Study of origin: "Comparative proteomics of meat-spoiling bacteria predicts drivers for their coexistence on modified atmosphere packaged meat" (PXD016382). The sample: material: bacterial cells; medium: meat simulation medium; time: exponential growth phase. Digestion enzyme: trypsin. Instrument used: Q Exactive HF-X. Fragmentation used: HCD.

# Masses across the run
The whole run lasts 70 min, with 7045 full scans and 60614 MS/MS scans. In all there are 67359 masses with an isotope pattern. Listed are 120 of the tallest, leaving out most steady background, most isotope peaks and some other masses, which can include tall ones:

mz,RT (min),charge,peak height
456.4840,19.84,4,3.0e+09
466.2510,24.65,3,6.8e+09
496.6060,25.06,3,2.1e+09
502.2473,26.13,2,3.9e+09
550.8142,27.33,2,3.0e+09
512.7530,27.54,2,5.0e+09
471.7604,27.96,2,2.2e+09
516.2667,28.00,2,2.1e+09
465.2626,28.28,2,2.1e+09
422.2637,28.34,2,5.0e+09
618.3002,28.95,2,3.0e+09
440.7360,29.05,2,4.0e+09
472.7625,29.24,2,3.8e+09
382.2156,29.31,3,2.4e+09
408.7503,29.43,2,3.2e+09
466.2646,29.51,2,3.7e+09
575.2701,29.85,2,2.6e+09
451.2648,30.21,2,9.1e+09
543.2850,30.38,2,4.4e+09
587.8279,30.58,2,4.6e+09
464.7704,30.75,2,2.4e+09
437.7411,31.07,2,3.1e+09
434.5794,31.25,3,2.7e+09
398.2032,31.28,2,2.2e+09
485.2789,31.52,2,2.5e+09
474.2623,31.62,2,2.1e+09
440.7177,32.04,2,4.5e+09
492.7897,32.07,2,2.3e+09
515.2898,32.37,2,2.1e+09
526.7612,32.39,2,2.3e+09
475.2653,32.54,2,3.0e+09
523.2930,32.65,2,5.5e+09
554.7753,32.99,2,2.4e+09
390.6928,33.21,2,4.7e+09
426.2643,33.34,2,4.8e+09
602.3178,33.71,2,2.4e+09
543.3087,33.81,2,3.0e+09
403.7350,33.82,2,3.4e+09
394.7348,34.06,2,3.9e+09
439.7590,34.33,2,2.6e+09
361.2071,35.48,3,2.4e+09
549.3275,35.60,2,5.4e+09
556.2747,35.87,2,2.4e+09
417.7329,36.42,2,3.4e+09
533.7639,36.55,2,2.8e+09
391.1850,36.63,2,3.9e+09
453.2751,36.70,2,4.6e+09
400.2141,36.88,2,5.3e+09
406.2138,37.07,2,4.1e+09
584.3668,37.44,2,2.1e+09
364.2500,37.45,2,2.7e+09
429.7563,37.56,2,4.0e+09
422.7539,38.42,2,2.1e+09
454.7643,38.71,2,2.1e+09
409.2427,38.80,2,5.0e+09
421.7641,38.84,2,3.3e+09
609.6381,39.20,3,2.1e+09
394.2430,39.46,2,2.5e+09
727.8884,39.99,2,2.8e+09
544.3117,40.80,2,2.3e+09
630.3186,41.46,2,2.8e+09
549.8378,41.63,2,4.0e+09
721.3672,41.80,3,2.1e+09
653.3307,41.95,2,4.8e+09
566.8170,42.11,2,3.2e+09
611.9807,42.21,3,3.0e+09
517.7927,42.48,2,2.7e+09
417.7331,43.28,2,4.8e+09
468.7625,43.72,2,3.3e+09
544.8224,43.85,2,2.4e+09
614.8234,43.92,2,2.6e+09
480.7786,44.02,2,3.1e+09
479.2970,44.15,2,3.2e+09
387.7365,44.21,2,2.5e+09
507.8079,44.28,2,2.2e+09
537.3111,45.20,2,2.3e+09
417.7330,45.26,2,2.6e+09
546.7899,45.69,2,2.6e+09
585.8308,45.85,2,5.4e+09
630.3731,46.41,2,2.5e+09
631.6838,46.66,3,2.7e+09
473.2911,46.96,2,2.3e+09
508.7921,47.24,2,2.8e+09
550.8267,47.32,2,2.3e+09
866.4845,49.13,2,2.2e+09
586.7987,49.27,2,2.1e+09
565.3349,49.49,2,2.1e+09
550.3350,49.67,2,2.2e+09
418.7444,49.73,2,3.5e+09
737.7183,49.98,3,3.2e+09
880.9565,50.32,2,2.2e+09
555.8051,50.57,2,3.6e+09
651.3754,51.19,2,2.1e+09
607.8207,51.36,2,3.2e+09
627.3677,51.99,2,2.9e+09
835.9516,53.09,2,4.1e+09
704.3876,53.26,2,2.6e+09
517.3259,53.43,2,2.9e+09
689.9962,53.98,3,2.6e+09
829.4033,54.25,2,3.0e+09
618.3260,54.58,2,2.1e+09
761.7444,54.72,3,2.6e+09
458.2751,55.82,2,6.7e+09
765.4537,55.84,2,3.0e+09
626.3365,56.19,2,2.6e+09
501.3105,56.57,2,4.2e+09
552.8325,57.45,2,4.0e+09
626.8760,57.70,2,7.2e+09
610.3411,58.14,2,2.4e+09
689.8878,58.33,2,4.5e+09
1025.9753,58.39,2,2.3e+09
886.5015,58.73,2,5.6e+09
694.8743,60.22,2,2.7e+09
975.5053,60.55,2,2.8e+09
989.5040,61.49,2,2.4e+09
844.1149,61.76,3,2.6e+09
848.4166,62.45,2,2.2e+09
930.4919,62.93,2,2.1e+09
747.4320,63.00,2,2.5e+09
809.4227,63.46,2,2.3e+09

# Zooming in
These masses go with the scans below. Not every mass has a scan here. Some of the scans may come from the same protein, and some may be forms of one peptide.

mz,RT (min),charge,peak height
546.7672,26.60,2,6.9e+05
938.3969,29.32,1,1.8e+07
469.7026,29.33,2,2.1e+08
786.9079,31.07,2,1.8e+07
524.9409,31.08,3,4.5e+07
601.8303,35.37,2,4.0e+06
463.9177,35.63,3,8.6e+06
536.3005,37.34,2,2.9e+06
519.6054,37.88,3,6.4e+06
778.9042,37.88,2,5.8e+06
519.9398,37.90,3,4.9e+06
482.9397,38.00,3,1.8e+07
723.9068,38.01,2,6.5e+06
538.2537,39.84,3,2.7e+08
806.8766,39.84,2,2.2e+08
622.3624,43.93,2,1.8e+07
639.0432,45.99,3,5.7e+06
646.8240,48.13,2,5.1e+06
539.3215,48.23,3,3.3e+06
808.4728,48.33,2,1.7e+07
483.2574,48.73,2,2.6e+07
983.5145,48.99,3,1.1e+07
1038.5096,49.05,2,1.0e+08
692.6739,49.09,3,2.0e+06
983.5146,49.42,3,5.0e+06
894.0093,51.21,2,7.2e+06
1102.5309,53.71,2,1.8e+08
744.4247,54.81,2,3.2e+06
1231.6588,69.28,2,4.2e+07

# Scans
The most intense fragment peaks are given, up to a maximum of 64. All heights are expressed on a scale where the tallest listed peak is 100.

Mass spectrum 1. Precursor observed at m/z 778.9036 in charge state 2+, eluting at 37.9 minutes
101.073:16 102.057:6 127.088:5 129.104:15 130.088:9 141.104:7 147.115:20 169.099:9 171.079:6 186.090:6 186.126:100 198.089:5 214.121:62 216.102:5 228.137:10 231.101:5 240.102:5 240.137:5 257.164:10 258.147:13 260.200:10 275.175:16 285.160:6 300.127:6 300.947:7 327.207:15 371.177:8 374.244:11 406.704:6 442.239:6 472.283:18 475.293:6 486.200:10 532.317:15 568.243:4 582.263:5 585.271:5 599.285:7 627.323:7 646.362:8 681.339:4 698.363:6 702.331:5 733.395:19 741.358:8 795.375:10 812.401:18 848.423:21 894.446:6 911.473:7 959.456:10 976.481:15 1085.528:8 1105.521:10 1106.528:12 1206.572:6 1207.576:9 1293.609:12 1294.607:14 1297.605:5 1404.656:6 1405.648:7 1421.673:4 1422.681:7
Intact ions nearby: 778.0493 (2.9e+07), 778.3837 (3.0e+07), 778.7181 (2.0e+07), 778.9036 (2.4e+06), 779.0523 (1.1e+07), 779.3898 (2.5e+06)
Assignments: 147.115 = y1; 260.200 = y2; 472.283 = y4; 1085.528 = b10; 1297.605 = b12; 129.104 = y1-H2O; 130.088 = y1-NH3; 101.073 = imm(Q)
Rank 1: KIDQAALDDDPDLK
Match confidence: 90%
From: a variant or close relative of protein-N(pi)-phosphohistidine--sucrose phosphotransferase (KIJ07_04245, A0ABS7V3G7)
Looks chimeric with: NVLDGQNAVQSTEQDSNGTVQK/3 at m/z 778.05, with 214.121 = b2; 275.175 = y2; 327.207 = b3; 374.244 = y3; 442.239 = b4; 475.293 = y4; 532.317 = y5; 646.362 = y6; 733.395 = y7; 741.358 = b7; 812.401 = b8; 848.423 = y8; 911.473 = b9; 976.481 = y9; 1105.521 = y10; 1206.572 = y11; 1293.609 = y12; 1421.673 = y13

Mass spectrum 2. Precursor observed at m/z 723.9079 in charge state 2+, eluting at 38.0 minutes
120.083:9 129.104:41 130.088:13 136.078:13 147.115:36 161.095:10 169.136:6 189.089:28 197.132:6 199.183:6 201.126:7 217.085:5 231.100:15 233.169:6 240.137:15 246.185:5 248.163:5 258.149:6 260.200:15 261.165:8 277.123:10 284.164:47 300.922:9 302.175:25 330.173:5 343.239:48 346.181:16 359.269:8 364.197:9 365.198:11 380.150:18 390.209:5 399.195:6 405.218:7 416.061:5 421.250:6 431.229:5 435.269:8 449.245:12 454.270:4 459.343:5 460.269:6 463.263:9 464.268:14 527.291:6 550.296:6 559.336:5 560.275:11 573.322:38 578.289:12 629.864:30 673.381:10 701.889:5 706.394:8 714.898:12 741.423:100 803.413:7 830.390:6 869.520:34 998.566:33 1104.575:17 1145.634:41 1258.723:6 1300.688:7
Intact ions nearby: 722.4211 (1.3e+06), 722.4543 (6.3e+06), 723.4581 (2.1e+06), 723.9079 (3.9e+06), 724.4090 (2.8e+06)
Assignments: 147.115 = y1; 246.185 = y2; 343.239 = y3; 741.423 = y7; 869.520 = y8; 435.269 = y8²⁺; 998.566 = y9; 1145.634 = y10; 1258.723 = y11; 629.864 = y11²⁺; 673.381 = y12²⁺; 189.089 = b2; 302.175 = b3; 449.245 = b4; 578.289 = b5; 1104.575 = b10; 1300.688 = b12; 129.104 = y1-H2O; 130.088 = y1-NH3; 454.270 = y4-H2O; 284.164 = b3-H2O; 560.275 = b5-H2O; 161.095 = a2; 421.250 = a4; 550.296 = a5; 714.898 = p-H2O²⁺; 169.136 = int. PV-CO; 197.132 = int. PV; 201.126 = int. SI; 231.100 = int. TE; 233.169 = int. IF-CO; 240.137 = int. EK-H2O; 258.149 = int. EK; 261.165 = int. IF; 277.123 = int. FE; 390.209 = int. IFE; 399.195 = int. PATE; 405.218 = int. FEK; 120.083 = imm(F)
Rank 1: TSIFEKPATEPVK
Match confidence: 99%
From: Cell division protein FtsZ (ftsZ, A0A9Q3XW30)

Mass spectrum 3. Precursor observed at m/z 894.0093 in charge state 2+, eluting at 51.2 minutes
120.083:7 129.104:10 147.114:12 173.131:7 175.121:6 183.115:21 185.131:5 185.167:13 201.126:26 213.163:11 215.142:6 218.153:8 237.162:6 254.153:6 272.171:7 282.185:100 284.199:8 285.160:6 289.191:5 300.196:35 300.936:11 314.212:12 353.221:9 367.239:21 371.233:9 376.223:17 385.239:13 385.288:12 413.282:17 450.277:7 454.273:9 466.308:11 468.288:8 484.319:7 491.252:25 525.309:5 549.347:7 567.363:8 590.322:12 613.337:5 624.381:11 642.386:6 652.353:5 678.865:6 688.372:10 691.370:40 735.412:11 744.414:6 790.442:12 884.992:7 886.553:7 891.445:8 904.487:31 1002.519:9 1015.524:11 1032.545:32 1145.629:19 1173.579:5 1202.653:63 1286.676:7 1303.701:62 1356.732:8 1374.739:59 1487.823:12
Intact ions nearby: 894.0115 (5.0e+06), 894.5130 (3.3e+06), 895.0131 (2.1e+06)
Assignments: 147.114 = y1; 218.153 = y2; 289.191 = y3; 376.223 = y4; 491.252 = y5; 590.322 = y6; 691.370 = y7; 790.442 = y8; 904.487 = y9; 1032.545 = y10; 1145.629 = y11; 1202.653 = y12; 1303.701 = y13; 652.353 = y13²⁺; 1374.739 = y14; 1487.823 = y15; 744.414 = y15²⁺; 201.126 = b2; 300.196 = b3; 413.282 = b4; 484.319 = b5; 642.386 = b7; 129.104 = y1-H2O; 1015.524 = y10-NH3; 1286.676 = y13-NH3; 1356.732 = y14-H2O; 678.865 = y14-H2O²⁺; 735.412 = y15-H2O²⁺; 183.115 = b2-H2O; 282.185 = b3-H2O; 466.308 = b5-H2O; 567.363 = b6-H2O; 624.381 = b7-H2O; 173.131 = a2; 385.288 = a4; 185.131 = int. IA; 185.167 = int. VI-CO; 213.163 = int. VI; 284.199 = int. VIA; 314.212 = int. TVI
Rank 1: VTVIATGLQNVTVDSAAK
Match confidence: 99%
From: Cell division protein FtsZ (ftsZ, A0A9Q3XW30)

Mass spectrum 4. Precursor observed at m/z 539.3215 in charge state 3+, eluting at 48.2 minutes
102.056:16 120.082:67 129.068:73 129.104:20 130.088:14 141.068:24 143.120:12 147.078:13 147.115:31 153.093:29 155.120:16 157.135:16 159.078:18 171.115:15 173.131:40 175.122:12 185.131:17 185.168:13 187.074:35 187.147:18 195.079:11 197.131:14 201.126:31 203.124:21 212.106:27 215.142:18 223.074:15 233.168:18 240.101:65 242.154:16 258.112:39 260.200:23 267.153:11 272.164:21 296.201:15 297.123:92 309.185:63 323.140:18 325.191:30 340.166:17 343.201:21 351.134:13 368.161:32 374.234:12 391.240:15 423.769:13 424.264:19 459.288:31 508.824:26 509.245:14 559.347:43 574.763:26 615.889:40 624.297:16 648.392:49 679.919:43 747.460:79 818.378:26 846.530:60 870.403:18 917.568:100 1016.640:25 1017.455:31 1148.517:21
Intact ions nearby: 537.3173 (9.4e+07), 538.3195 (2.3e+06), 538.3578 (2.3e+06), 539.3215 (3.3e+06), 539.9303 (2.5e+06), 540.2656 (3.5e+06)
Assignments: 147.115 = y1; 391.240 = y3; 648.392 = y5; 747.460 = y6; 374.234 = y6²⁺; 846.530 = y7; 423.769 = y7²⁺; 917.568 = y8; 459.288 = y8²⁺; 1016.640 = y9; 508.824 = y9²⁺; 559.347 = y10²⁺; 615.889 = y11²⁺; 679.919 = y13²⁺; 258.112 = b2; 129.104 = y1-H2O; 130.088 = y1-NH3; 240.101 = b2-H2O; 297.123 = b3-H2O; 368.161 = b4-H2O; 102.056 = a1; 129.068 = int. GA; 143.120 = int. VA-CO; 157.135 = int. AL-CO; 171.115 = int. VA; 173.131 = int. TV-CO; 185.131 = int. AL; 187.147 = int. LT-CO; 197.131 = int. LT-H2O; 201.126 = int. TV; 215.142 = int. LT; 242.154 = int. GAL; 272.164 = int. TVA; 343.201 = int. GALT; 120.082 = imm(F)
Rank 1: EQGALTVAVVTRPFK
Match confidence: 90%
From: Cell division protein FtsZ (ftsZ, A0A9Q3XW30)

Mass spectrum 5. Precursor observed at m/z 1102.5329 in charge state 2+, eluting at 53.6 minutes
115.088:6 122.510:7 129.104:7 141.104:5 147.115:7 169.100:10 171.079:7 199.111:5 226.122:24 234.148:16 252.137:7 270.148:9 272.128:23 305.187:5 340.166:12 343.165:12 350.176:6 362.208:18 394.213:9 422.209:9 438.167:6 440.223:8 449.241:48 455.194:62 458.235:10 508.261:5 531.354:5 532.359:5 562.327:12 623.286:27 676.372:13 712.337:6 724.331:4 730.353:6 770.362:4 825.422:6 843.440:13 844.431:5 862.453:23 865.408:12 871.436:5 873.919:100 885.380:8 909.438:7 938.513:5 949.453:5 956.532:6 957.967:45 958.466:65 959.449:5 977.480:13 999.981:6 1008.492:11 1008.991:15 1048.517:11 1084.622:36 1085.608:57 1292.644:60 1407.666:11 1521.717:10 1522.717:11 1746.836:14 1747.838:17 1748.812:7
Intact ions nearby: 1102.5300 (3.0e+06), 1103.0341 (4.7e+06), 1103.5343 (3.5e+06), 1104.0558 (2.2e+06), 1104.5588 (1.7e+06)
Assignments: 147.115 = y1; 234.148 = y2; 305.187 = y3; 362.208 = y4; 449.241 = y5; 562.327 = y6; 676.372 = y7; 862.453 = y8; 977.480 = y9; 1048.517 = y10; 1292.644 = y12; 1407.666 = y13; 1521.717 = y14; 1746.836 = y16; 873.919 = y16²⁺; 909.438 = y17²⁺; 957.967 = y18²⁺; 1008.492 = y19²⁺; 458.235 = b5; 129.104 = y1-H2O; 865.408 = y16-NH3²⁺; 949.453 = y18-NH3²⁺; 999.981 = y19-NH3²⁺; 171.079 = b2-H2O; 272.128 = b3-H2O; 440.223 = b5-H2O; 141.104 = int. PA-CO; 169.100 = int. PA; 199.111 = int. TP; 226.122 = int. PQ; 252.137 = int. TPA-H2O; 270.148 = int. TPA; 340.166 = int. PQN; 394.213 = int. PAPQ; 455.194 = int. PQND; 508.261 = int. PAPQN; 623.286 = int. PAPQND; 958.466 = y18²⁺ 13C; 1008.991 = y19²⁺ 13C; 1522.717 = y14 13C; 1747.838 = y16 13C
Rank 1: STTPAPQNDPFADWNISGASK
Match confidence: 99%
From: Cell division protein FtsZ (ftsZ, A0A9Q3XW30)

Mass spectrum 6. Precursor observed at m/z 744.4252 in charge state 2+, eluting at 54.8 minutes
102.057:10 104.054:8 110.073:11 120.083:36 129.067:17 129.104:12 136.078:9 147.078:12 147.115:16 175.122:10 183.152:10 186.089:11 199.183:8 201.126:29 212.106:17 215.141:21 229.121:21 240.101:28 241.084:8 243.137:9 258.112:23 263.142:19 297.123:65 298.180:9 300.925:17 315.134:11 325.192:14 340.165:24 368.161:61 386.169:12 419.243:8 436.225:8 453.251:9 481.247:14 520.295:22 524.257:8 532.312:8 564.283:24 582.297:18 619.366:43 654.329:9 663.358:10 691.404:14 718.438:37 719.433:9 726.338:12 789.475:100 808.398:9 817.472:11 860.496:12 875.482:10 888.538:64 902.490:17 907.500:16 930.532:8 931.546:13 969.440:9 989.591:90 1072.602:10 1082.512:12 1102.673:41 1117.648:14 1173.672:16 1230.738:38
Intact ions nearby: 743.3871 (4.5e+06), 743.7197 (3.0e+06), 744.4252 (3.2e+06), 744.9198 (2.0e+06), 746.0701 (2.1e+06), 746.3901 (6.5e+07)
Relative to scan 4, the neutral mass is about 128.11 Da lighter. Shared peaks include scan 4's b2. Shifted by that mass: that scan's y5 to 520.295 (y4 here), y6 to 619.366 (y5 here), y7 to 718.438 (y6 here), y8 to 789.475 (y7 here), y9 to 888.538 (y8 here).
Assignments: 263.142 = y2; 419.243 = y3; 520.295 = y4; 619.366 = y5; 718.438 = y6; 789.475 = y7; 888.538 = y8; 989.591 = y9; 1102.673 = y10; 1230.738 = y12; 258.112 = b2; 315.134 = b3; 386.169 = b4; 240.101 = b2-H2O; 241.084 = b2-NH3; 297.123 = b3-H2O; 368.161 = b4-H2O; 481.247 = b5-H2O; 582.297 = b6-H2O; 102.057 = a1; 129.067 = int. GA; 186.089 = int. QG; 201.126 = int. TV; 215.141 = int. LT; 120.083 = imm(F)
Rank 1: EQGALTVAVVTRPF
Match confidence: 99%
From: Cell division protein FtsZ (ftsZ, A0A9Q3XW30)

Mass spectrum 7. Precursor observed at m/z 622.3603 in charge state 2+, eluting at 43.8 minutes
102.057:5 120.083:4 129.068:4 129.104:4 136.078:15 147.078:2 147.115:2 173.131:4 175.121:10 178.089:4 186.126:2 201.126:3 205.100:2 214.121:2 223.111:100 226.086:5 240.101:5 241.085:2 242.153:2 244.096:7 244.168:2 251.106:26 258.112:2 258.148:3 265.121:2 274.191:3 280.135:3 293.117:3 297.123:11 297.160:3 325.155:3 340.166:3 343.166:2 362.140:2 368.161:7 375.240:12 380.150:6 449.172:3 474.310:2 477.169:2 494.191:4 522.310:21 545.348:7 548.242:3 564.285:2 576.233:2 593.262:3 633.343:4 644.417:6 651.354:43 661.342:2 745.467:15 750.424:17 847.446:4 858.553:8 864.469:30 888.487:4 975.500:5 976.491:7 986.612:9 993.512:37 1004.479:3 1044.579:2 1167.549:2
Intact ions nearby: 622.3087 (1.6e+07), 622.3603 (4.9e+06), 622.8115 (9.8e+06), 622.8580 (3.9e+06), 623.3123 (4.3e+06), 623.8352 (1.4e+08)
Compared with scan 6, this peptide measures about 244.13 Da lighter. Shared peaks include scan 6's b2. Shifted by that mass: scan 6's y5 to 375.240 (y3 here), y6 to 474.310 (y4 here), y7 to 545.348 (y5 here), y8 to 644.417 (y6 here), y9 to 745.467 (y7 here).
Assignments: 175.121 = y1; 375.240 = y3; 474.310 = y4; 545.348 = y5; 644.417 = y6; 745.467 = y7; 858.553 = y8; 986.612 = y10; 258.112 = b2; 240.101 = b2-H2O; 241.085 = b2-NH3; 297.123 = b3-H2O; 368.161 = b4-H2O; 102.057 = a1
Rank 1: EQGALTVAVVTR
Match confidence: 98%
From: Cell division protein FtsZ (ftsZ, A0A9Q3XW30)

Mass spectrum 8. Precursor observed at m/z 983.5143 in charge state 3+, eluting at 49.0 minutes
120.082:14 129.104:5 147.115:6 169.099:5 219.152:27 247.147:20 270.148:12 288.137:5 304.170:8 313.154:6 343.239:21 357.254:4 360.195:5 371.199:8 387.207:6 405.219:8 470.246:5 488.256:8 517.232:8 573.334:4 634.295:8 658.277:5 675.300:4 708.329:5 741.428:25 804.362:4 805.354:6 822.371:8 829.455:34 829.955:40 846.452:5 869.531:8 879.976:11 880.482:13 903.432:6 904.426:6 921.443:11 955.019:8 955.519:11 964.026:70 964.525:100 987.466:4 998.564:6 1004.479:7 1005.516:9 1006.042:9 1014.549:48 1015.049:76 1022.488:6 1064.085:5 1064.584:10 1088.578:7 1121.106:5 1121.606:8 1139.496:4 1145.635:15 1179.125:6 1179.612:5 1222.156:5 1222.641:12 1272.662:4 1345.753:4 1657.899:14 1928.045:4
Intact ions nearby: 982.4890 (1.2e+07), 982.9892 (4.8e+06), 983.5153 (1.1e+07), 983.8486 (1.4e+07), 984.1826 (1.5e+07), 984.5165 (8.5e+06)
Compared with scan 2, the neutral mass is about 1501.72 Da heavier. The peaks in common include scan 2's y1, y3, y7, y9 and y10.
Assignments: 147.115 = y1; 343.239 = y3; 573.334 = y5; 741.428 = y7; 998.564 = y9; 1145.635 = y10; 1345.753 = y12; 1657.899 = y15; 829.455 = y15²⁺; 879.976 = y16²⁺; 964.026 = y18²⁺; 1014.549 = y19²⁺; 1064.085 = y20²⁺; 1121.106 = y21²⁺; 1272.662 = y24²⁺; 247.147 = b2; 304.170 = b3; 405.219 = b4; 708.329 = b7; 822.371 = b8; 921.443 = b9; 1022.488 = b10; 129.104 = y1-H2O; 955.019 = y18-H2O²⁺; 955.519 = y18-NH3²⁺; 1006.042 = y19-NH3²⁺; 387.207 = b4-H2O; 488.256 = b5-H2O; 804.362 = b8-H2O; 805.354 = b8-NH3; 903.432 = b9-H2O; 1004.479 = b10-H2O; 219.152 = a2; 169.099 = int. PA; 270.148 = int. TPA; 313.154 = int. TPN; 371.199 = int. TPAT; 120.082 = imm(F); 829.955 = y15²⁺ 13C; 880.482 = y16²⁺ 13C; 964.525 = y18²⁺ 13C; 1015.049 = y19²⁺ 13C; 1064.584 = y20²⁺ 13C; 1121.606 = y21²⁺ 13C
Rank 1: VFGTTSN(deam)NVTPATPNTSIFEKPATEPVK
Match confidence: 90%
Not ruled out: VFGTTSNN(deam)VTPATPNTSIFEKPATEPVK, probability 5%
The peaks do not settle the modification site.
From: Cell division protein FtsZ (ftsZ, A0A9Q3XW30)

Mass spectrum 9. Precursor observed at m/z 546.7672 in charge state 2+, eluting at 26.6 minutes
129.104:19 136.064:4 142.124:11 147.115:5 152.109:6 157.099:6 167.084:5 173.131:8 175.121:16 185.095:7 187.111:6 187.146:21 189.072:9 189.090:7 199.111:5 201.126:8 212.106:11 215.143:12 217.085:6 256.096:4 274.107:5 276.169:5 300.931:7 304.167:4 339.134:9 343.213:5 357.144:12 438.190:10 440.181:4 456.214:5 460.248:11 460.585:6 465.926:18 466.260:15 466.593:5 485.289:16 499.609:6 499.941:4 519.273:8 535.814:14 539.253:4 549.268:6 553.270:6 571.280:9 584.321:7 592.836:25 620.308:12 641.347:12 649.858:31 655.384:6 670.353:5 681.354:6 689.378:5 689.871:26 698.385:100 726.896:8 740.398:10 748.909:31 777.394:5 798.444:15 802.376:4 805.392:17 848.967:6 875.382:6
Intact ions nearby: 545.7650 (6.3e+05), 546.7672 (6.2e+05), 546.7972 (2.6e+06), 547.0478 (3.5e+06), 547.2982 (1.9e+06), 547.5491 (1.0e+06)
Assignments: 175.121 = y1; 276.169 = y2; 549.268 = y5; 620.308 = y6; 805.392 = y8; 189.072 = b2
Rank 1: MGVGQASGETR
Match confidence: 90%
From: Cell division protein FtsZ (ftsZ, A0A9Q3XW30)

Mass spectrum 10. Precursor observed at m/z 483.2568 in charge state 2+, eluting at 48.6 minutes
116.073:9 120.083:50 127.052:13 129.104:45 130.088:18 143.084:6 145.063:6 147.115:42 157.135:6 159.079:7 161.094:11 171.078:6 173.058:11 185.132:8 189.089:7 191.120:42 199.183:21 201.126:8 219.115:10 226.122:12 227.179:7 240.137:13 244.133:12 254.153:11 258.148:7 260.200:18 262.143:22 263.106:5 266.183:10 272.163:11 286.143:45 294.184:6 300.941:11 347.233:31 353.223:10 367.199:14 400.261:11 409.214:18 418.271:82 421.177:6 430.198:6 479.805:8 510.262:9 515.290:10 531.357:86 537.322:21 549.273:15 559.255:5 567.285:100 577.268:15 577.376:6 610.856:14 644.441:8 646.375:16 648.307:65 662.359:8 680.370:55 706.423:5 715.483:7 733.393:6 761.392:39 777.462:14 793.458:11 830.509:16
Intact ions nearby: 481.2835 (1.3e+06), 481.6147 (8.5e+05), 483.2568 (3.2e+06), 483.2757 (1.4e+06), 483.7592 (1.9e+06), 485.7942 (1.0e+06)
Assignments: 147.115 = y1; 262.143 = y2; 409.214 = y3; 510.262 = y4; 567.285 = y5; 680.370 = y6; 793.458 = y7; 173.058 = b2; 286.143 = b3; 129.104 = y1-H2O; 130.088 = y1-NH3; 244.133 = y2-H2O; 549.273 = y5-H2O; 662.359 = y6-H2O; 145.063 = a2; 258.148 = a3; 254.153 = int. LGT-H2O; 272.163 = int. LGT; 421.177 = int. GTFD; 120.083 = imm(F)
Rank 1: GDLLGTFDK
Match confidence: 99%
From: protein-N(pi)-phosphohistidine--sucrose phosphotransferase (KIJ07_04245, A0ABS7V3G7)

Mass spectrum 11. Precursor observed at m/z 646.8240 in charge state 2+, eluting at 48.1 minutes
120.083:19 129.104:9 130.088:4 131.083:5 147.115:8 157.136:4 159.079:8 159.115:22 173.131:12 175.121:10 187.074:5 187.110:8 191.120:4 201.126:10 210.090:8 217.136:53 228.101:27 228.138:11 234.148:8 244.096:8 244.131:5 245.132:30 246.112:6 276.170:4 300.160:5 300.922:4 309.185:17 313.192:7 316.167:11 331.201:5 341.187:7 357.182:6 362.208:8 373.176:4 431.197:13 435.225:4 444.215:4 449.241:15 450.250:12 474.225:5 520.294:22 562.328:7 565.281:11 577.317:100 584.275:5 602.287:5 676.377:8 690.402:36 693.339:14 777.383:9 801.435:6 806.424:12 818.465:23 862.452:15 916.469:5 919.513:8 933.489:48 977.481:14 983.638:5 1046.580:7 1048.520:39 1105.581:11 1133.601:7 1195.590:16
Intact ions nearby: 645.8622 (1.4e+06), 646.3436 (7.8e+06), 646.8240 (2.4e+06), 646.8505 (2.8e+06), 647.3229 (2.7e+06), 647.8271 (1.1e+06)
Compared with scan 5, the neutral mass is about 911.42 Da lighter. Recurring here: that scan's y2, y4, y5, y6, y7, y8, y9 and y10.
Assignments: 147.115 = y1; 234.148 = y2; 362.208 = y4; 449.241 = y5; 562.328 = y6; 676.377 = y7; 862.452 = y8; 977.481 = y9; 1048.520 = y10; 1195.590 = y11; 245.132 = b2; 316.167 = b3; 431.197 = b4; 129.104 = y1-H2O; 130.088 = y1-NH3; 217.136 = a2; 120.083 = imm(F)
Rank 1: PFADWNISGASK
Match confidence: 99%
From: Cell division protein FtsZ (ftsZ, A0A9Q3XW30)

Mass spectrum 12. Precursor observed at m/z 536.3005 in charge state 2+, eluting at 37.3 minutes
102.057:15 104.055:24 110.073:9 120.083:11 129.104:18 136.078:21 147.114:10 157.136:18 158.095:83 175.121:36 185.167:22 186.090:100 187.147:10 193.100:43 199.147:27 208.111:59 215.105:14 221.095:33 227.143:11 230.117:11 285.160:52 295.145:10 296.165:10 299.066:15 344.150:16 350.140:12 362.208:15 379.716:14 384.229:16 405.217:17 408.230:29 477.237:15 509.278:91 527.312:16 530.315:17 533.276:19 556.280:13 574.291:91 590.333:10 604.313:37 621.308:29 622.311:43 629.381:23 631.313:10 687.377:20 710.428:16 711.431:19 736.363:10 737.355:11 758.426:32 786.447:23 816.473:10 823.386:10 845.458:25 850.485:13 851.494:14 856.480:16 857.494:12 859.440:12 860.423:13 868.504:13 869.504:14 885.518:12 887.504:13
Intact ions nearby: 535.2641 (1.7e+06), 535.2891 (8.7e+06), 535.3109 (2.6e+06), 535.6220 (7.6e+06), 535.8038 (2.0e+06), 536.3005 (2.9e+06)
Assignments: 175.121 = y1; 530.315 = y5; 629.381 = y6; 857.494 = y8; 215.105 = b2; 344.150 = b3; 158.095 = y1-NH3; 711.431 = y7-NH3; 102.057 = imm(E)
Rank 1: VDEVVAQGVR
Match confidence: 70%
Not ruled out: other, probability 30%
From: Cell division protein FtsZ (ftsZ, A0A9Q3XW30), if the peptide is right

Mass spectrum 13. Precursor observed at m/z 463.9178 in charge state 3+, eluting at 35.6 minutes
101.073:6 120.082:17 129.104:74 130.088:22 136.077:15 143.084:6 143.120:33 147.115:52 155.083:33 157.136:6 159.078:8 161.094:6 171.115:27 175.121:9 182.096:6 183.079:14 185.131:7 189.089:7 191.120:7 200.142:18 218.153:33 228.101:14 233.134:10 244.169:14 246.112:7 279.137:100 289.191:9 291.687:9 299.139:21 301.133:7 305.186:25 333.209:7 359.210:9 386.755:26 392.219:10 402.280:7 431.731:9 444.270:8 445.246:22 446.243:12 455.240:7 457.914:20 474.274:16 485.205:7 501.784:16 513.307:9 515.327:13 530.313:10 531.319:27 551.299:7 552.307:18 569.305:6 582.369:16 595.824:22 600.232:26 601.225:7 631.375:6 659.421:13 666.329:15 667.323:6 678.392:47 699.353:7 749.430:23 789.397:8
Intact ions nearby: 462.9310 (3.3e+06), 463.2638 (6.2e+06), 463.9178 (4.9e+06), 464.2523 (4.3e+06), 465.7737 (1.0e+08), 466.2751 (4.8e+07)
Assignments: 147.115 = y1; 218.153 = y2; 289.191 = y3; 402.280 = y4; 531.319 = y5; 659.421 = y6; 386.755 = y7²⁺; 444.270 = y8²⁺; 501.784 = y9²⁺; 552.307 = y10²⁺; 595.824 = y11²⁺; 129.104 = y1-H2O; 130.088 = y1-NH3; 200.142 = y2-H2O; 513.307 = y5-H2O; 182.096 = b2-H2O; 183.079 = b2-NH3; 485.205 = b5-H2O; 600.232 = b6-H2O; 101.073 = a1; 457.914 = p-H2O³⁺
Rank 1: QASTDDLKEIAAK
Match confidence: 99%
From: protein-N(pi)-phosphohistidine--sucrose phosphotransferase (KIJ07_04245, A0ABS7V3G7)

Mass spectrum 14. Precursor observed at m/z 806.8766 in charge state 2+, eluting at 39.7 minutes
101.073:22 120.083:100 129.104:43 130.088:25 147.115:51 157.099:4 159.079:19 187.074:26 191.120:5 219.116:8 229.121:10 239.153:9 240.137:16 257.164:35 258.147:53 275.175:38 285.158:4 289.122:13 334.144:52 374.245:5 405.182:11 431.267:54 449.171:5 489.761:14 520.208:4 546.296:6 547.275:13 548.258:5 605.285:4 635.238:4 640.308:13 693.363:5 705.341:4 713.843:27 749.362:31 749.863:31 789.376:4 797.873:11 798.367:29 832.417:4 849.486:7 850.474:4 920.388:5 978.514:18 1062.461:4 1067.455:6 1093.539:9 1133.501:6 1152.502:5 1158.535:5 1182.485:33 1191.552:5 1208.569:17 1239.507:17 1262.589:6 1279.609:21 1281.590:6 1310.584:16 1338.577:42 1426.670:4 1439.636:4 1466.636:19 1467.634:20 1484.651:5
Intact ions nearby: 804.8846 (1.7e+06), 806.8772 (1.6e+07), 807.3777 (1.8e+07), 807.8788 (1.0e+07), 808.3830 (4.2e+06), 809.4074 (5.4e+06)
Assignments: 147.115 = y1; 275.175 = y2; 374.245 = y3; 431.267 = y4; 546.296 = y5; 693.363 = y6; 978.514 = y8; 489.761 = y8²⁺; 1093.539 = y9; 547.275 = y9²⁺; 1208.569 = y10; 1279.609 = y11; 640.308 = y11²⁺; 1426.670 = y12; 713.843 = y12²⁺; 749.362 = y13²⁺; 187.074 = b2; 334.144 = b3; 405.182 = b4; 520.208 = b5; 635.238 = b6; 920.388 = b8; 1067.455 = b9; 1182.485 = b10; 1239.507 = b11; 1338.577 = b12; 1466.636 = b13; 129.104 = y1-H2O; 130.088 = y1-NH3; 257.164 = y2-H2O; 258.147 = y2-NH3; 1191.552 = y10-NH3; 1262.589 = y11-NH3; 159.079 = a2; 1310.584 = a12; 797.873 = p-H2O²⁺; 798.367 = p-NH3²⁺; 157.099 = int. GV; 191.120 = int. AF-CO; 219.116 = int. AF; 285.158 = int. GVQ; 449.171 = int. FADD; 101.073 = imm(Q); 120.083 = imm(F); 749.863 = y13²⁺ 13C; 1467.634 = b13 13C
Rank 1: DAFADDERFDGVQK
Match confidence: 99%
From: Cell division protein FtsZ (ftsZ, A0A9Q3XW30)

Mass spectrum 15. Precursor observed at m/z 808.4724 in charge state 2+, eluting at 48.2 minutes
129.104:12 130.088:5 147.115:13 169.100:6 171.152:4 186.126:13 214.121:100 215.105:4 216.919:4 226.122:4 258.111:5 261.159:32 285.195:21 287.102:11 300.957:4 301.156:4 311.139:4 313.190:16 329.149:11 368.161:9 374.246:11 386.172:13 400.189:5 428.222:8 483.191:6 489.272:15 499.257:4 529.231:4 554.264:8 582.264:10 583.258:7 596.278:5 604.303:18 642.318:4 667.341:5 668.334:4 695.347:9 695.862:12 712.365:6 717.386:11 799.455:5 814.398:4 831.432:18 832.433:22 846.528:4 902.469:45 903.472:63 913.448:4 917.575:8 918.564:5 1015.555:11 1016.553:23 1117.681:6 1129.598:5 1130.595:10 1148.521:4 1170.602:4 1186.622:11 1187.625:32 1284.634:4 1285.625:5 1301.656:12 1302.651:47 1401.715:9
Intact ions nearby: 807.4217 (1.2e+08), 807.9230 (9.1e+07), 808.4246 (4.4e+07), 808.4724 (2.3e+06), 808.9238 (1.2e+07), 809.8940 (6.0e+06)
Same neutral mass as scan 4, in a different charge state and at about the same time. The peaks in common include that scan's b2, y1, y7 and y8.
Assignments: 147.115 = y1; 846.528 = y7; 917.575 = y8; 1117.681 = y10; 258.111 = b2; 386.172 = b4; 499.257 = b5; 129.104 = y1-H2O; 130.088 = y1-NH3; 368.161 = b4-H2O
Rank 1: EQGALTVAVVTRPFK
Match confidence: 85%
Not ruled out: other, probability 15%
From: Cell division protein FtsZ (ftsZ, A0A9Q3XW30)
Looks chimeric with: GGVVDGNIANLDDINK/2 at m/z 807.42, with 214.121 = b3; 261.159 = y2; 313.190 = b4; 374.246 = y3; 428.222 = b5; 489.272 = y4; 604.303 = y5; 712.365 = b8; 717.386 = y6; 831.432 = y7; 902.469 = y8; 1015.555 = y9; 1129.598 = y10; 1186.622 = y11; 1301.656 = y12

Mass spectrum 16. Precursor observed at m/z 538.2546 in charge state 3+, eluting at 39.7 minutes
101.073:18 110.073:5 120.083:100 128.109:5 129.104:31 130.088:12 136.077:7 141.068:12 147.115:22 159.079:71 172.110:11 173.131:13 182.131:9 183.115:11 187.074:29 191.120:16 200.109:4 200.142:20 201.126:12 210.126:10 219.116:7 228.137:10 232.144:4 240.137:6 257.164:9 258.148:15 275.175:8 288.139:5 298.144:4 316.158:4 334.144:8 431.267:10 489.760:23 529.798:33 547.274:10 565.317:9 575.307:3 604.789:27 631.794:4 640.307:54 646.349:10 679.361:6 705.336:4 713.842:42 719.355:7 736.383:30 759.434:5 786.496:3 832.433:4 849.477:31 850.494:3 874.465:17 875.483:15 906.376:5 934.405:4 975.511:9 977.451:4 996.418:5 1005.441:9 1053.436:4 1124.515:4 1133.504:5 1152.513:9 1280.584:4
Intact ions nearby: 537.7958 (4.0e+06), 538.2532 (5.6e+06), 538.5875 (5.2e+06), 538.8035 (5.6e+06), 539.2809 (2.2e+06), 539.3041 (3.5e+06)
Same neutral mass as scan 14, in a different charge state and at about the same time. Shared peaks include scan 14's b3, y1, y2, y4, y8²⁺, y9²⁺, y11²⁺ and y12²⁺.
Assignments: 147.115 = y1; 275.175 = y2; 431.267 = y4; 489.760 = y8²⁺; 547.274 = y9²⁺; 604.789 = y10²⁺; 640.307 = y11²⁺; 713.842 = y12²⁺; 187.074 = b2; 334.144 = b3; 129.104 = y1-H2O; 130.088 = y1-NH3; 257.164 = y2-H2O; 258.148 = y2-NH3; 631.794 = y11-NH3²⁺; 159.079 = a2; 191.120 = int. AF-CO; 200.142 = int. VQ-CO; 219.116 = int. AF; 228.137 = int. VQ; 101.073 = imm(Q); 120.083 = imm(F)
Rank 1: DAFADDERFDGVQK
Match confidence: 99%
From: Cell division protein FtsZ (ftsZ, A0A9Q3XW30)
Looks chimeric with: VTDLAEEVAK/2 at m/z 537.80, with 201.126 = b2; 575.307 = y5; 646.349 = y6; 759.434 = y7; 874.465 = y8; 975.511 = y9

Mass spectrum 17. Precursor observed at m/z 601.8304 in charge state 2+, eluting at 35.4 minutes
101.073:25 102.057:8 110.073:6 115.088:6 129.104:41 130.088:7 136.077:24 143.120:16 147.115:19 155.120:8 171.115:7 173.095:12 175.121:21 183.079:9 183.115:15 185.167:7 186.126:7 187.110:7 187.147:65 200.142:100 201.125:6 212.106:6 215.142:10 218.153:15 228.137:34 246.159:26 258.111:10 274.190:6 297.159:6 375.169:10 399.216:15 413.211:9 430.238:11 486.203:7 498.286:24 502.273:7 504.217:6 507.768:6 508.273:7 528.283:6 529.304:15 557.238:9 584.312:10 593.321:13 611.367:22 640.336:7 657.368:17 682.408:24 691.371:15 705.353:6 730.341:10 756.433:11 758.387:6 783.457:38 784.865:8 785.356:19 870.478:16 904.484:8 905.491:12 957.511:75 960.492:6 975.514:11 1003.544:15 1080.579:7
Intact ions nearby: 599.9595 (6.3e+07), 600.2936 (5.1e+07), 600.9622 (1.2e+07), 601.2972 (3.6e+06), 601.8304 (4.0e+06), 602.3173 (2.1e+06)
Relative to scan 3, this peptide measures about 584.36 Da lighter. Recurring here: that scan's y1, y2, y7 and y9.
Assignments: 147.115 = y1; 218.153 = y2; 691.371 = y7; 904.484 = y9; 171.115 = b2; 129.104 = y1-H2O; 130.088 = y1-NH3; 200.142 = y2-H2O; 201.125 = y2-NH3; 507.768 = y10-H2O²⁺; 143.120 = a2; 593.321 = p-NH3²⁺; 101.073 = imm(Q); 508.273 = y10-H2O²⁺ 13C
Rank 1: GLQNVTVDSAAK
Match confidence: 90%
From: Cell division protein FtsZ (ftsZ, A0A9Q3XW30)

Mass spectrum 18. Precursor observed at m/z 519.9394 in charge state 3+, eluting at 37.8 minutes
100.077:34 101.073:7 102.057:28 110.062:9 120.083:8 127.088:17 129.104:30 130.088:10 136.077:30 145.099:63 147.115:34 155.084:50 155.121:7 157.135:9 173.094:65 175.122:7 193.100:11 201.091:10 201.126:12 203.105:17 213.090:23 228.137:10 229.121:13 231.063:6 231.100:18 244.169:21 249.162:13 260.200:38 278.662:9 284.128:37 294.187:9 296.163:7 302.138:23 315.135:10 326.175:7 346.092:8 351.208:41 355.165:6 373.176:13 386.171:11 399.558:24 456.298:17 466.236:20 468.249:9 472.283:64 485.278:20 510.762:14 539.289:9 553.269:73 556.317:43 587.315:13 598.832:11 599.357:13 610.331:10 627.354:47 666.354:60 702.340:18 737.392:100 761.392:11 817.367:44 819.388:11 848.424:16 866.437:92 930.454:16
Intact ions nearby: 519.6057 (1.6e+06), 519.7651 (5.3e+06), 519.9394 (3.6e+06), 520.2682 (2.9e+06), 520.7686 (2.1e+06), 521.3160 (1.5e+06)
Assignments: 147.115 = y1; 260.200 = y2; 472.283 = y4; 587.315 = y5; 702.340 = y6; 817.367 = y7; 930.454 = y8; 485.278 = b4; 556.317 = b5; 278.662 = b5²⁺; 627.354 = b6; 129.104 = y1-H2O; 130.088 = y1-NH3; 468.249 = b4-NH3; 539.289 = b5-NH3; 610.331 = b6-NH3; 599.357 = a6; 315.135 = int. DQA; 326.175 = int. PDL; 346.092 = int. DDD; 386.171 = int. DQAA; 101.073 = imm(Q)
Rank 1: KIDQAALDDDPDLK with an M+1 precursor
Match confidence: 99%
From: a variant or close relative of protein-N(pi)-phosphohistidine--sucrose phosphotransferase (KIJ07_04245, A0ABS7V3G7)

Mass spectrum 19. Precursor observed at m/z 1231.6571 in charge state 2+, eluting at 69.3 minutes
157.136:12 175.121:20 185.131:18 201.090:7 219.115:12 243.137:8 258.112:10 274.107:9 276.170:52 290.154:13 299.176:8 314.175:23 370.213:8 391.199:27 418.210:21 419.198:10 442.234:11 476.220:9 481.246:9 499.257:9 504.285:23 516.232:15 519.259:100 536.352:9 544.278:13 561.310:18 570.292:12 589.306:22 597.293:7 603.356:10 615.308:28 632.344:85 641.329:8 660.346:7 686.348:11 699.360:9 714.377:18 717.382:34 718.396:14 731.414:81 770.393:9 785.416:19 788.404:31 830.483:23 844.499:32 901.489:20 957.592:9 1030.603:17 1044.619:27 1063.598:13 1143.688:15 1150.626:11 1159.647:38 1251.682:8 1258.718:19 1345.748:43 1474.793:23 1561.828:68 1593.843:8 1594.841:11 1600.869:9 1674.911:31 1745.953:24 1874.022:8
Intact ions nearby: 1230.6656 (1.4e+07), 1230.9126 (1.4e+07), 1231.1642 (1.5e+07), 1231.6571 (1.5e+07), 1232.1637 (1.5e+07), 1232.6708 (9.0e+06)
Assignments: 175.121 = y1; 418.210 = y3; 519.259 = y4; 632.344 = y5; 731.414 = y6; 844.499 = y7; 957.592 = y8; 1044.619 = y9; 1159.647 = y10; 1258.718 = y11; 1345.748 = y12; 1474.793 = y13; 1561.828 = y14; 1674.911 = y15; 1745.953 = y16; 1874.022 = y17; 219.115 = b2; 290.154 = b3; 419.198 = b4; 476.220 = b5; 589.306 = b6; 788.404 = b8; 901.489 = b9; 699.360 = b7-H2O; 770.393 = b8-H2O; 561.310 = a6; 157.136 = int. AL-CO; 185.131 = int. AL; 201.090 = int. AE; 258.112 = int. AEG; 299.176 = int. GLQ; 370.213 = int. GLQA
Rank 1: FAAEGLQALSESVDSLIVITNER
Match confidence: 99%
From: Cell division protein FtsZ (ftsZ, A0A9Q3XW30)

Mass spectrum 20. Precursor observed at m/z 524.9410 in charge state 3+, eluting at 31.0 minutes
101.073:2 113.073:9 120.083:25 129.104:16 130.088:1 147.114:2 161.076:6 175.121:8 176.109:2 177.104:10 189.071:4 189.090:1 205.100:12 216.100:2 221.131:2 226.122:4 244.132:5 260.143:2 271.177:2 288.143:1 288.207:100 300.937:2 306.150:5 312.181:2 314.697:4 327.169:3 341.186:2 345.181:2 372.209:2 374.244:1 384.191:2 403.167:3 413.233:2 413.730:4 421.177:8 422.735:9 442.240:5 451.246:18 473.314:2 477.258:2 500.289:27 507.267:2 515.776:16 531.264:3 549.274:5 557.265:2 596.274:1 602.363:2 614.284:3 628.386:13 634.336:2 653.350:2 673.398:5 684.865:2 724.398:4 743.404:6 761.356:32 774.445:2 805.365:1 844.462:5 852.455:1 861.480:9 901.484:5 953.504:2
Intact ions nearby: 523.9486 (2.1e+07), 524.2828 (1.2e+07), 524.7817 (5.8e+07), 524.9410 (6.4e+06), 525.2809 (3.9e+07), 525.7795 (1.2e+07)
Assignments: 175.121 = y1; 312.181 = y2; 724.398 = y6; 852.455 = y7; 953.504 = y8; 477.258 = y8²⁺; 634.336 = y11²⁺; 684.865 = y12²⁺; 205.100 = b2; 306.150 = b3; 288.143 = b3-H2O; 177.104 = a2; 101.073 = imm(Q); 120.083 = imm(F)
Rank 1: GFTSQVTQGQQVHR
Match confidence: 99%
From: protein-N(pi)-phosphohistidine--sucrose phosphotransferase (KIJ07_04245, A0ABS7V3G7)
Looks chimeric with: GMSTAEVVQK/2 at m/z 525.28, with 147.114 = y1; 189.071 = b2; 374.244 = y3; 473.314 = y4; 602.363 = y5; 673.398 = y6; 774.445 = y7; 861.480 = y8

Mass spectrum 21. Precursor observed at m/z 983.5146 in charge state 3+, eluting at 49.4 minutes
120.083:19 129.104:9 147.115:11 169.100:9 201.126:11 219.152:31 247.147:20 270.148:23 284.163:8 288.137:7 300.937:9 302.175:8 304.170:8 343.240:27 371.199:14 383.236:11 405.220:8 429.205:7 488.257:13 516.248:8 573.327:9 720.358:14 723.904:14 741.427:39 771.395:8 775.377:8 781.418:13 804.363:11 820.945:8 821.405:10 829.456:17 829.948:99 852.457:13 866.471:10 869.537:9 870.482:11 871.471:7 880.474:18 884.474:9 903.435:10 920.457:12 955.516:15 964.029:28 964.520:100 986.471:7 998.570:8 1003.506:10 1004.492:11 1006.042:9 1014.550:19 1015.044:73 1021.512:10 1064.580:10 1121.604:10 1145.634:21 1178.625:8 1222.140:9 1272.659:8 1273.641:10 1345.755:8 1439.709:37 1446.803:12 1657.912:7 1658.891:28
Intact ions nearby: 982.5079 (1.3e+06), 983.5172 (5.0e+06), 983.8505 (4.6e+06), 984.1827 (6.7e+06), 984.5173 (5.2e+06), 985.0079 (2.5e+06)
The same precursor as scan 8 and at about the same time. A modification may sit on another residue here, which would move the fragments between the two sites. Recurring here: that scan's y1, y3, y5, y7, y9, y10, y12 and y24²⁺.
Assignments: 147.115 = y1; 343.240 = y3; 573.327 = y5; 741.427 = y7; 998.570 = y9; 1145.634 = y10; 1345.755 = y12; 1446.803 = y13; 723.904 = y13²⁺; 781.418 = y14²⁺; 1658.891 = y15; 829.948 = y15²⁺; 880.474 = y16²⁺; 964.520 = y18²⁺; 1015.044 = y19²⁺; 1064.580 = y20²⁺; 1121.604 = y21²⁺; 1178.625 = y22²⁺; 1222.140 = y23²⁺; 1272.659 = y24²⁺; 247.147 = b2; 304.170 = b3; 405.220 = b4; 920.457 = b9; 1021.512 = b10; 129.104 = y1-H2O; 820.945 = y15-H2O²⁺; 871.471 = y16-H2O²⁺; 955.516 = y18-H2O²⁺; 1006.042 = y19-H2O²⁺; 488.257 = b5-H2O; 804.363 = b8-NH3; 903.435 = b9-NH3; 1003.506 = b10-H2O; 1004.492 = b10-NH3; 219.152 = a2; 169.100 = int. PA; 201.126 = int. VT; 270.148 = int. TPA; 284.163 = int. TSI-H2O; 302.175 = int. TSI; 371.199 = int. TPAT; 120.083 = imm(F)
Rank 1: VFGTTSNNVTPATPN(deam)TSIFEKPATEPVK
Match confidence: 98%
From: Cell division protein FtsZ (ftsZ, A0A9Q3XW30)

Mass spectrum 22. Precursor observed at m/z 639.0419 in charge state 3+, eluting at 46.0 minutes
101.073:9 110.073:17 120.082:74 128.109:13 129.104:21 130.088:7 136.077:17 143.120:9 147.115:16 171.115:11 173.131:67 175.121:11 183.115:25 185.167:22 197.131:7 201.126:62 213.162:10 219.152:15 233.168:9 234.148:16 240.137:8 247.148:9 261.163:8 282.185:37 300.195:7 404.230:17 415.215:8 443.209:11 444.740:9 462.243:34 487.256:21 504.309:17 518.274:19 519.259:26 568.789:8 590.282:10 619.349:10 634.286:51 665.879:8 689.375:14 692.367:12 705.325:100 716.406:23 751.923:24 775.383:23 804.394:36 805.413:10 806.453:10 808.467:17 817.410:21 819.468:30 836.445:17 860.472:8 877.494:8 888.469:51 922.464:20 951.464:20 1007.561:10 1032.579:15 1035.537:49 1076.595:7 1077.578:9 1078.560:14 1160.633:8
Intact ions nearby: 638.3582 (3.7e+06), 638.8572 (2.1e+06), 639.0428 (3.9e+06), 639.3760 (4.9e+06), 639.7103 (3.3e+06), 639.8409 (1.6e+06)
Relative to scan 3, this peptide measures about 128.10 Da heavier. Shared peaks include scan 3's b2, b3 and y1. Shifted by that mass, divided by the ion's charge: that scan's y5 to 619.349 (y6 here), y7 to 819.468 (y8 here), y9 to 1032.579 (y10 here), y10 to 1160.633 (y11 here), y13²⁺ to 716.406 (y14²⁺ here).
Assignments: 147.115 = y1; 619.349 = y6; 819.468 = y8; 1032.579 = y10; 1160.633 = y11; 665.879 = y13²⁺; 716.406 = y14²⁺; 751.923 = y15²⁺; 808.467 = y16²⁺; 201.126 = b2; 300.195 = b3; 129.104 = y1-H2O; 130.088 = y1-NH3; 183.115 = b2-H2O; 282.185 = b3-H2O; 173.131 = a2; 101.073 = imm(Q)
Rank 1: VTVIATGLQNVTVDSAAKK
Match confidence: 99%
From: Cell division protein FtsZ (ftsZ, A0A9Q3XW30)

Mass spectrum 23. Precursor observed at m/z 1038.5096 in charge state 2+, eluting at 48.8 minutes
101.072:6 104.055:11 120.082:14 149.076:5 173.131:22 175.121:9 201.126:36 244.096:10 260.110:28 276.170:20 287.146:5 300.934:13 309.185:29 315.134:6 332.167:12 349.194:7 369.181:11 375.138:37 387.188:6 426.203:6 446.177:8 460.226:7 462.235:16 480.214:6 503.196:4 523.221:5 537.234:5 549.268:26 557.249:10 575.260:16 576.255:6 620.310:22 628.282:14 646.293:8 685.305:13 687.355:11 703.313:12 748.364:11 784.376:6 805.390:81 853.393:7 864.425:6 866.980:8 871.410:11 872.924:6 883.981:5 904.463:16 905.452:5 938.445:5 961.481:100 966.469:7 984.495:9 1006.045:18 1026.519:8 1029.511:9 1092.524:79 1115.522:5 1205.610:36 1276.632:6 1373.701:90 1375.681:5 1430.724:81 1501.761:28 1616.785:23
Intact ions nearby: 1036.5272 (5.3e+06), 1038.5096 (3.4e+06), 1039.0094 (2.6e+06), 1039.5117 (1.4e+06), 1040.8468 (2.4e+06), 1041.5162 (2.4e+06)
Relative to scan 9, this peptide measures about 983.48 Da heavier. Recurring here: that scan's y1, y2, y5, y6 and y8.
Assignments: 175.121 = y1; 276.170 = y2; 462.235 = y4; 549.268 = y5; 620.310 = y6; 748.364 = y7; 805.390 = y8; 904.463 = y9; 961.481 = y10; 1092.524 = y11; 1205.610 = y12; 1276.632 = y13; 1373.701 = y14; 687.355 = y14²⁺; 1430.724 = y15; 1501.761 = y16; 1616.785 = y17; 872.924 = y18²⁺; 938.445 = y19²⁺; 201.126 = b2; 332.167 = b3; 460.226 = b4; 575.260 = b5; 646.293 = b6; 703.313 = b7; 871.410 = b9; 984.495 = b10; 1115.522 = b11; 864.425 = y18-NH3²⁺; 557.249 = b5-H2O; 628.282 = b6-H2O; 685.305 = b7-H2O; 853.393 = b9-H2O; 966.469 = b10-H2O; 173.131 = a2; 1029.511 = p-H2O²⁺; 244.096 = int. QD; 260.110 = int. MQ; 315.134 = int. QDA; 375.138 = int. MQD; 446.177 = int. MQDA; 101.072 = imm(Q); 104.055 = imm(M)
Rank 1: TVMQDAGPALMGVGQASGETR
Match confidence: 99%
From: Cell division protein FtsZ (ftsZ, A0A9Q3XW30)

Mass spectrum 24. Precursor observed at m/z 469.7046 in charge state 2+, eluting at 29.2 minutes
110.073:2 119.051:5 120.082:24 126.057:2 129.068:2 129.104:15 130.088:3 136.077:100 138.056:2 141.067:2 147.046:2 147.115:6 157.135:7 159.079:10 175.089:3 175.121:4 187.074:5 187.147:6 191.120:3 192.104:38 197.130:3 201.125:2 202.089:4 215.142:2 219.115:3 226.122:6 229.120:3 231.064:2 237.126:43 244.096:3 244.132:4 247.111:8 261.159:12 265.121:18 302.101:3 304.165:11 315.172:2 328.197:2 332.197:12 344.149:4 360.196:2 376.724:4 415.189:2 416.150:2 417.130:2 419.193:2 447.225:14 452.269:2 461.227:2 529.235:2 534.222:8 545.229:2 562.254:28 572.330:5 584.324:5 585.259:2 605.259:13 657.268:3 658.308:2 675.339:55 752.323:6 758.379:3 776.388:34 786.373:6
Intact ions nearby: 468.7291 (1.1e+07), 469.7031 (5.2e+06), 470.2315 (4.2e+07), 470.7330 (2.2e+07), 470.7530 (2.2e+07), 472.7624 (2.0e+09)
Relative to scan 14, this peptide measures about 674.34 Da lighter. Recurring here: that scan's b2. Moved by the same mass: that scan's y8 to 304.165 (y2 here), y9 to 419.193 (y3 here), y10 to 534.222 (y4 here), y11 to 605.259 (y5 here), y12 to 752.323 (y6 here).
Assignments: 175.121 = y1; 304.165 = y2; 419.193 = y3; 534.222 = y4; 605.259 = y5; 752.323 = y6; 187.074 = b2; 159.079 = a2; 120.082 = imm(F)
Rank 1: DAFADDER
Match confidence: 90%
From: Cell division protein FtsZ (ftsZ, A0A9Q3XW30)
Looks chimeric with: YTIDDANK/2 at m/z 470.23, with 147.115 = y1; 261.159 = y2; 265.121 = b2; 332.197 = y3; 447.225 = y4; 562.254 = y5; 675.339 = y6; 776.388 = y7

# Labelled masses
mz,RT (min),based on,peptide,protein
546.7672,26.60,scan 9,MGVGQASGETR,ftsZ
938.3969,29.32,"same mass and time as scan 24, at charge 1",DAFADDER,ftsZ
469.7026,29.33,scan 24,DAFADDER,ftsZ
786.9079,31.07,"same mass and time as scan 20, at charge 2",GFTSQVTQGQQVHR,protein-N(pi)-phosphohistidine--sucrose phosphotransferase (A0ABS7V3G7)
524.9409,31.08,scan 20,GFTSQVTQGQQVHR,protein-N(pi)-phosphohistidine--sucrose phosphotransferase (A0ABS7V3G7)
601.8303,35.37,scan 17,GLQNVTVDSAAK,ftsZ
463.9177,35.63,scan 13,QASTDDLKEIAAK,protein-N(pi)-phosphohistidine--sucrose phosphotransferase (A0ABS7V3G7)
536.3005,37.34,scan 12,VDEVVAQGVR (uncertain),"ftsZ, if the peptide is right"
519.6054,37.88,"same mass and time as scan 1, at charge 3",KIDQAALDDDPDLK,a variant or close relative of protein-N(pi)-phosphohistidine--sucrose phosphotransferase (A0ABS7V3G7)
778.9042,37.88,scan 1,KIDQAALDDDPDLK,a variant or close relative of protein-N(pi)-phosphohistidine--sucrose phosphotransferase (A0ABS7V3G7)
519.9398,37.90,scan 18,KIDQAALDDDPDLK with an M+1 precursor,a variant or close relative of protein-N(pi)-phosphohistidine--sucrose phosphotransferase (A0ABS7V3G7)
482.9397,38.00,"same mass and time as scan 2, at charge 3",TSIFEKPATEPVK,ftsZ
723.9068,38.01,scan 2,TSIFEKPATEPVK,ftsZ
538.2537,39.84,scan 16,DAFADDERFDGVQK,ftsZ
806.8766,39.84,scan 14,DAFADDERFDGVQK,ftsZ
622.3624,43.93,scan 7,EQGALTVAVVTR,ftsZ
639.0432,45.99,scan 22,VTVIATGLQNVTVDSAAKK,ftsZ
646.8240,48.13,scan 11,PFADWNISGASK,ftsZ
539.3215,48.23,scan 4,EQGALTVAVVTRPFK,ftsZ
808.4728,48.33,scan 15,EQGALTVAVVTRPFK,ftsZ
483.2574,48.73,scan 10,GDLLGTFDK,protein-N(pi)-phosphohistidine--sucrose phosphotransferase (A0ABS7V3G7)
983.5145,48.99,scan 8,VFGTTSN(deam)NVTPATPNTSIFEKPATEPVK (site uncertain),ftsZ
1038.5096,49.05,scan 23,TVMQDAGPALMGVGQASGETR,ftsZ
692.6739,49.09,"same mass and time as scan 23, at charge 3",TVMQDAGPALMGVGQASGETR,ftsZ
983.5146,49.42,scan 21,VFGTTSNNVTPATPN(deam)TSIFEKPATEPVK,ftsZ
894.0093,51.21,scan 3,VTVIATGLQNVTVDSAAK,ftsZ
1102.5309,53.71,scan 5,STTPAPQNDPFADWNISGASK,ftsZ
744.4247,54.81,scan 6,EQGALTVAVVTRPF,ftsZ
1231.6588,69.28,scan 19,FAAEGLQALSESVDSLIVITNER,ftsZ

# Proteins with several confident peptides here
- Scans 1, 10, 13, 18 and 20: 4 peptides of protein-N(pi)-phosphohistidine--sucrose phosphotransferase (KIJ07_04245, A0ABS7V3G7) or of its close relatives.
- Scans 2, 3, 4, 5, 6, 7, 8, 9, 11, 14, 15, 16, 17, 19, 21, 22, 23 and 24: 15 peptides of Cell division protein FtsZ (ftsZ, A0A9Q3XW30). These scans cover residues 124-138, 147-169, 217-237, 309-327 and 338-400 of its 434 residues. Scan 12 may belong here too.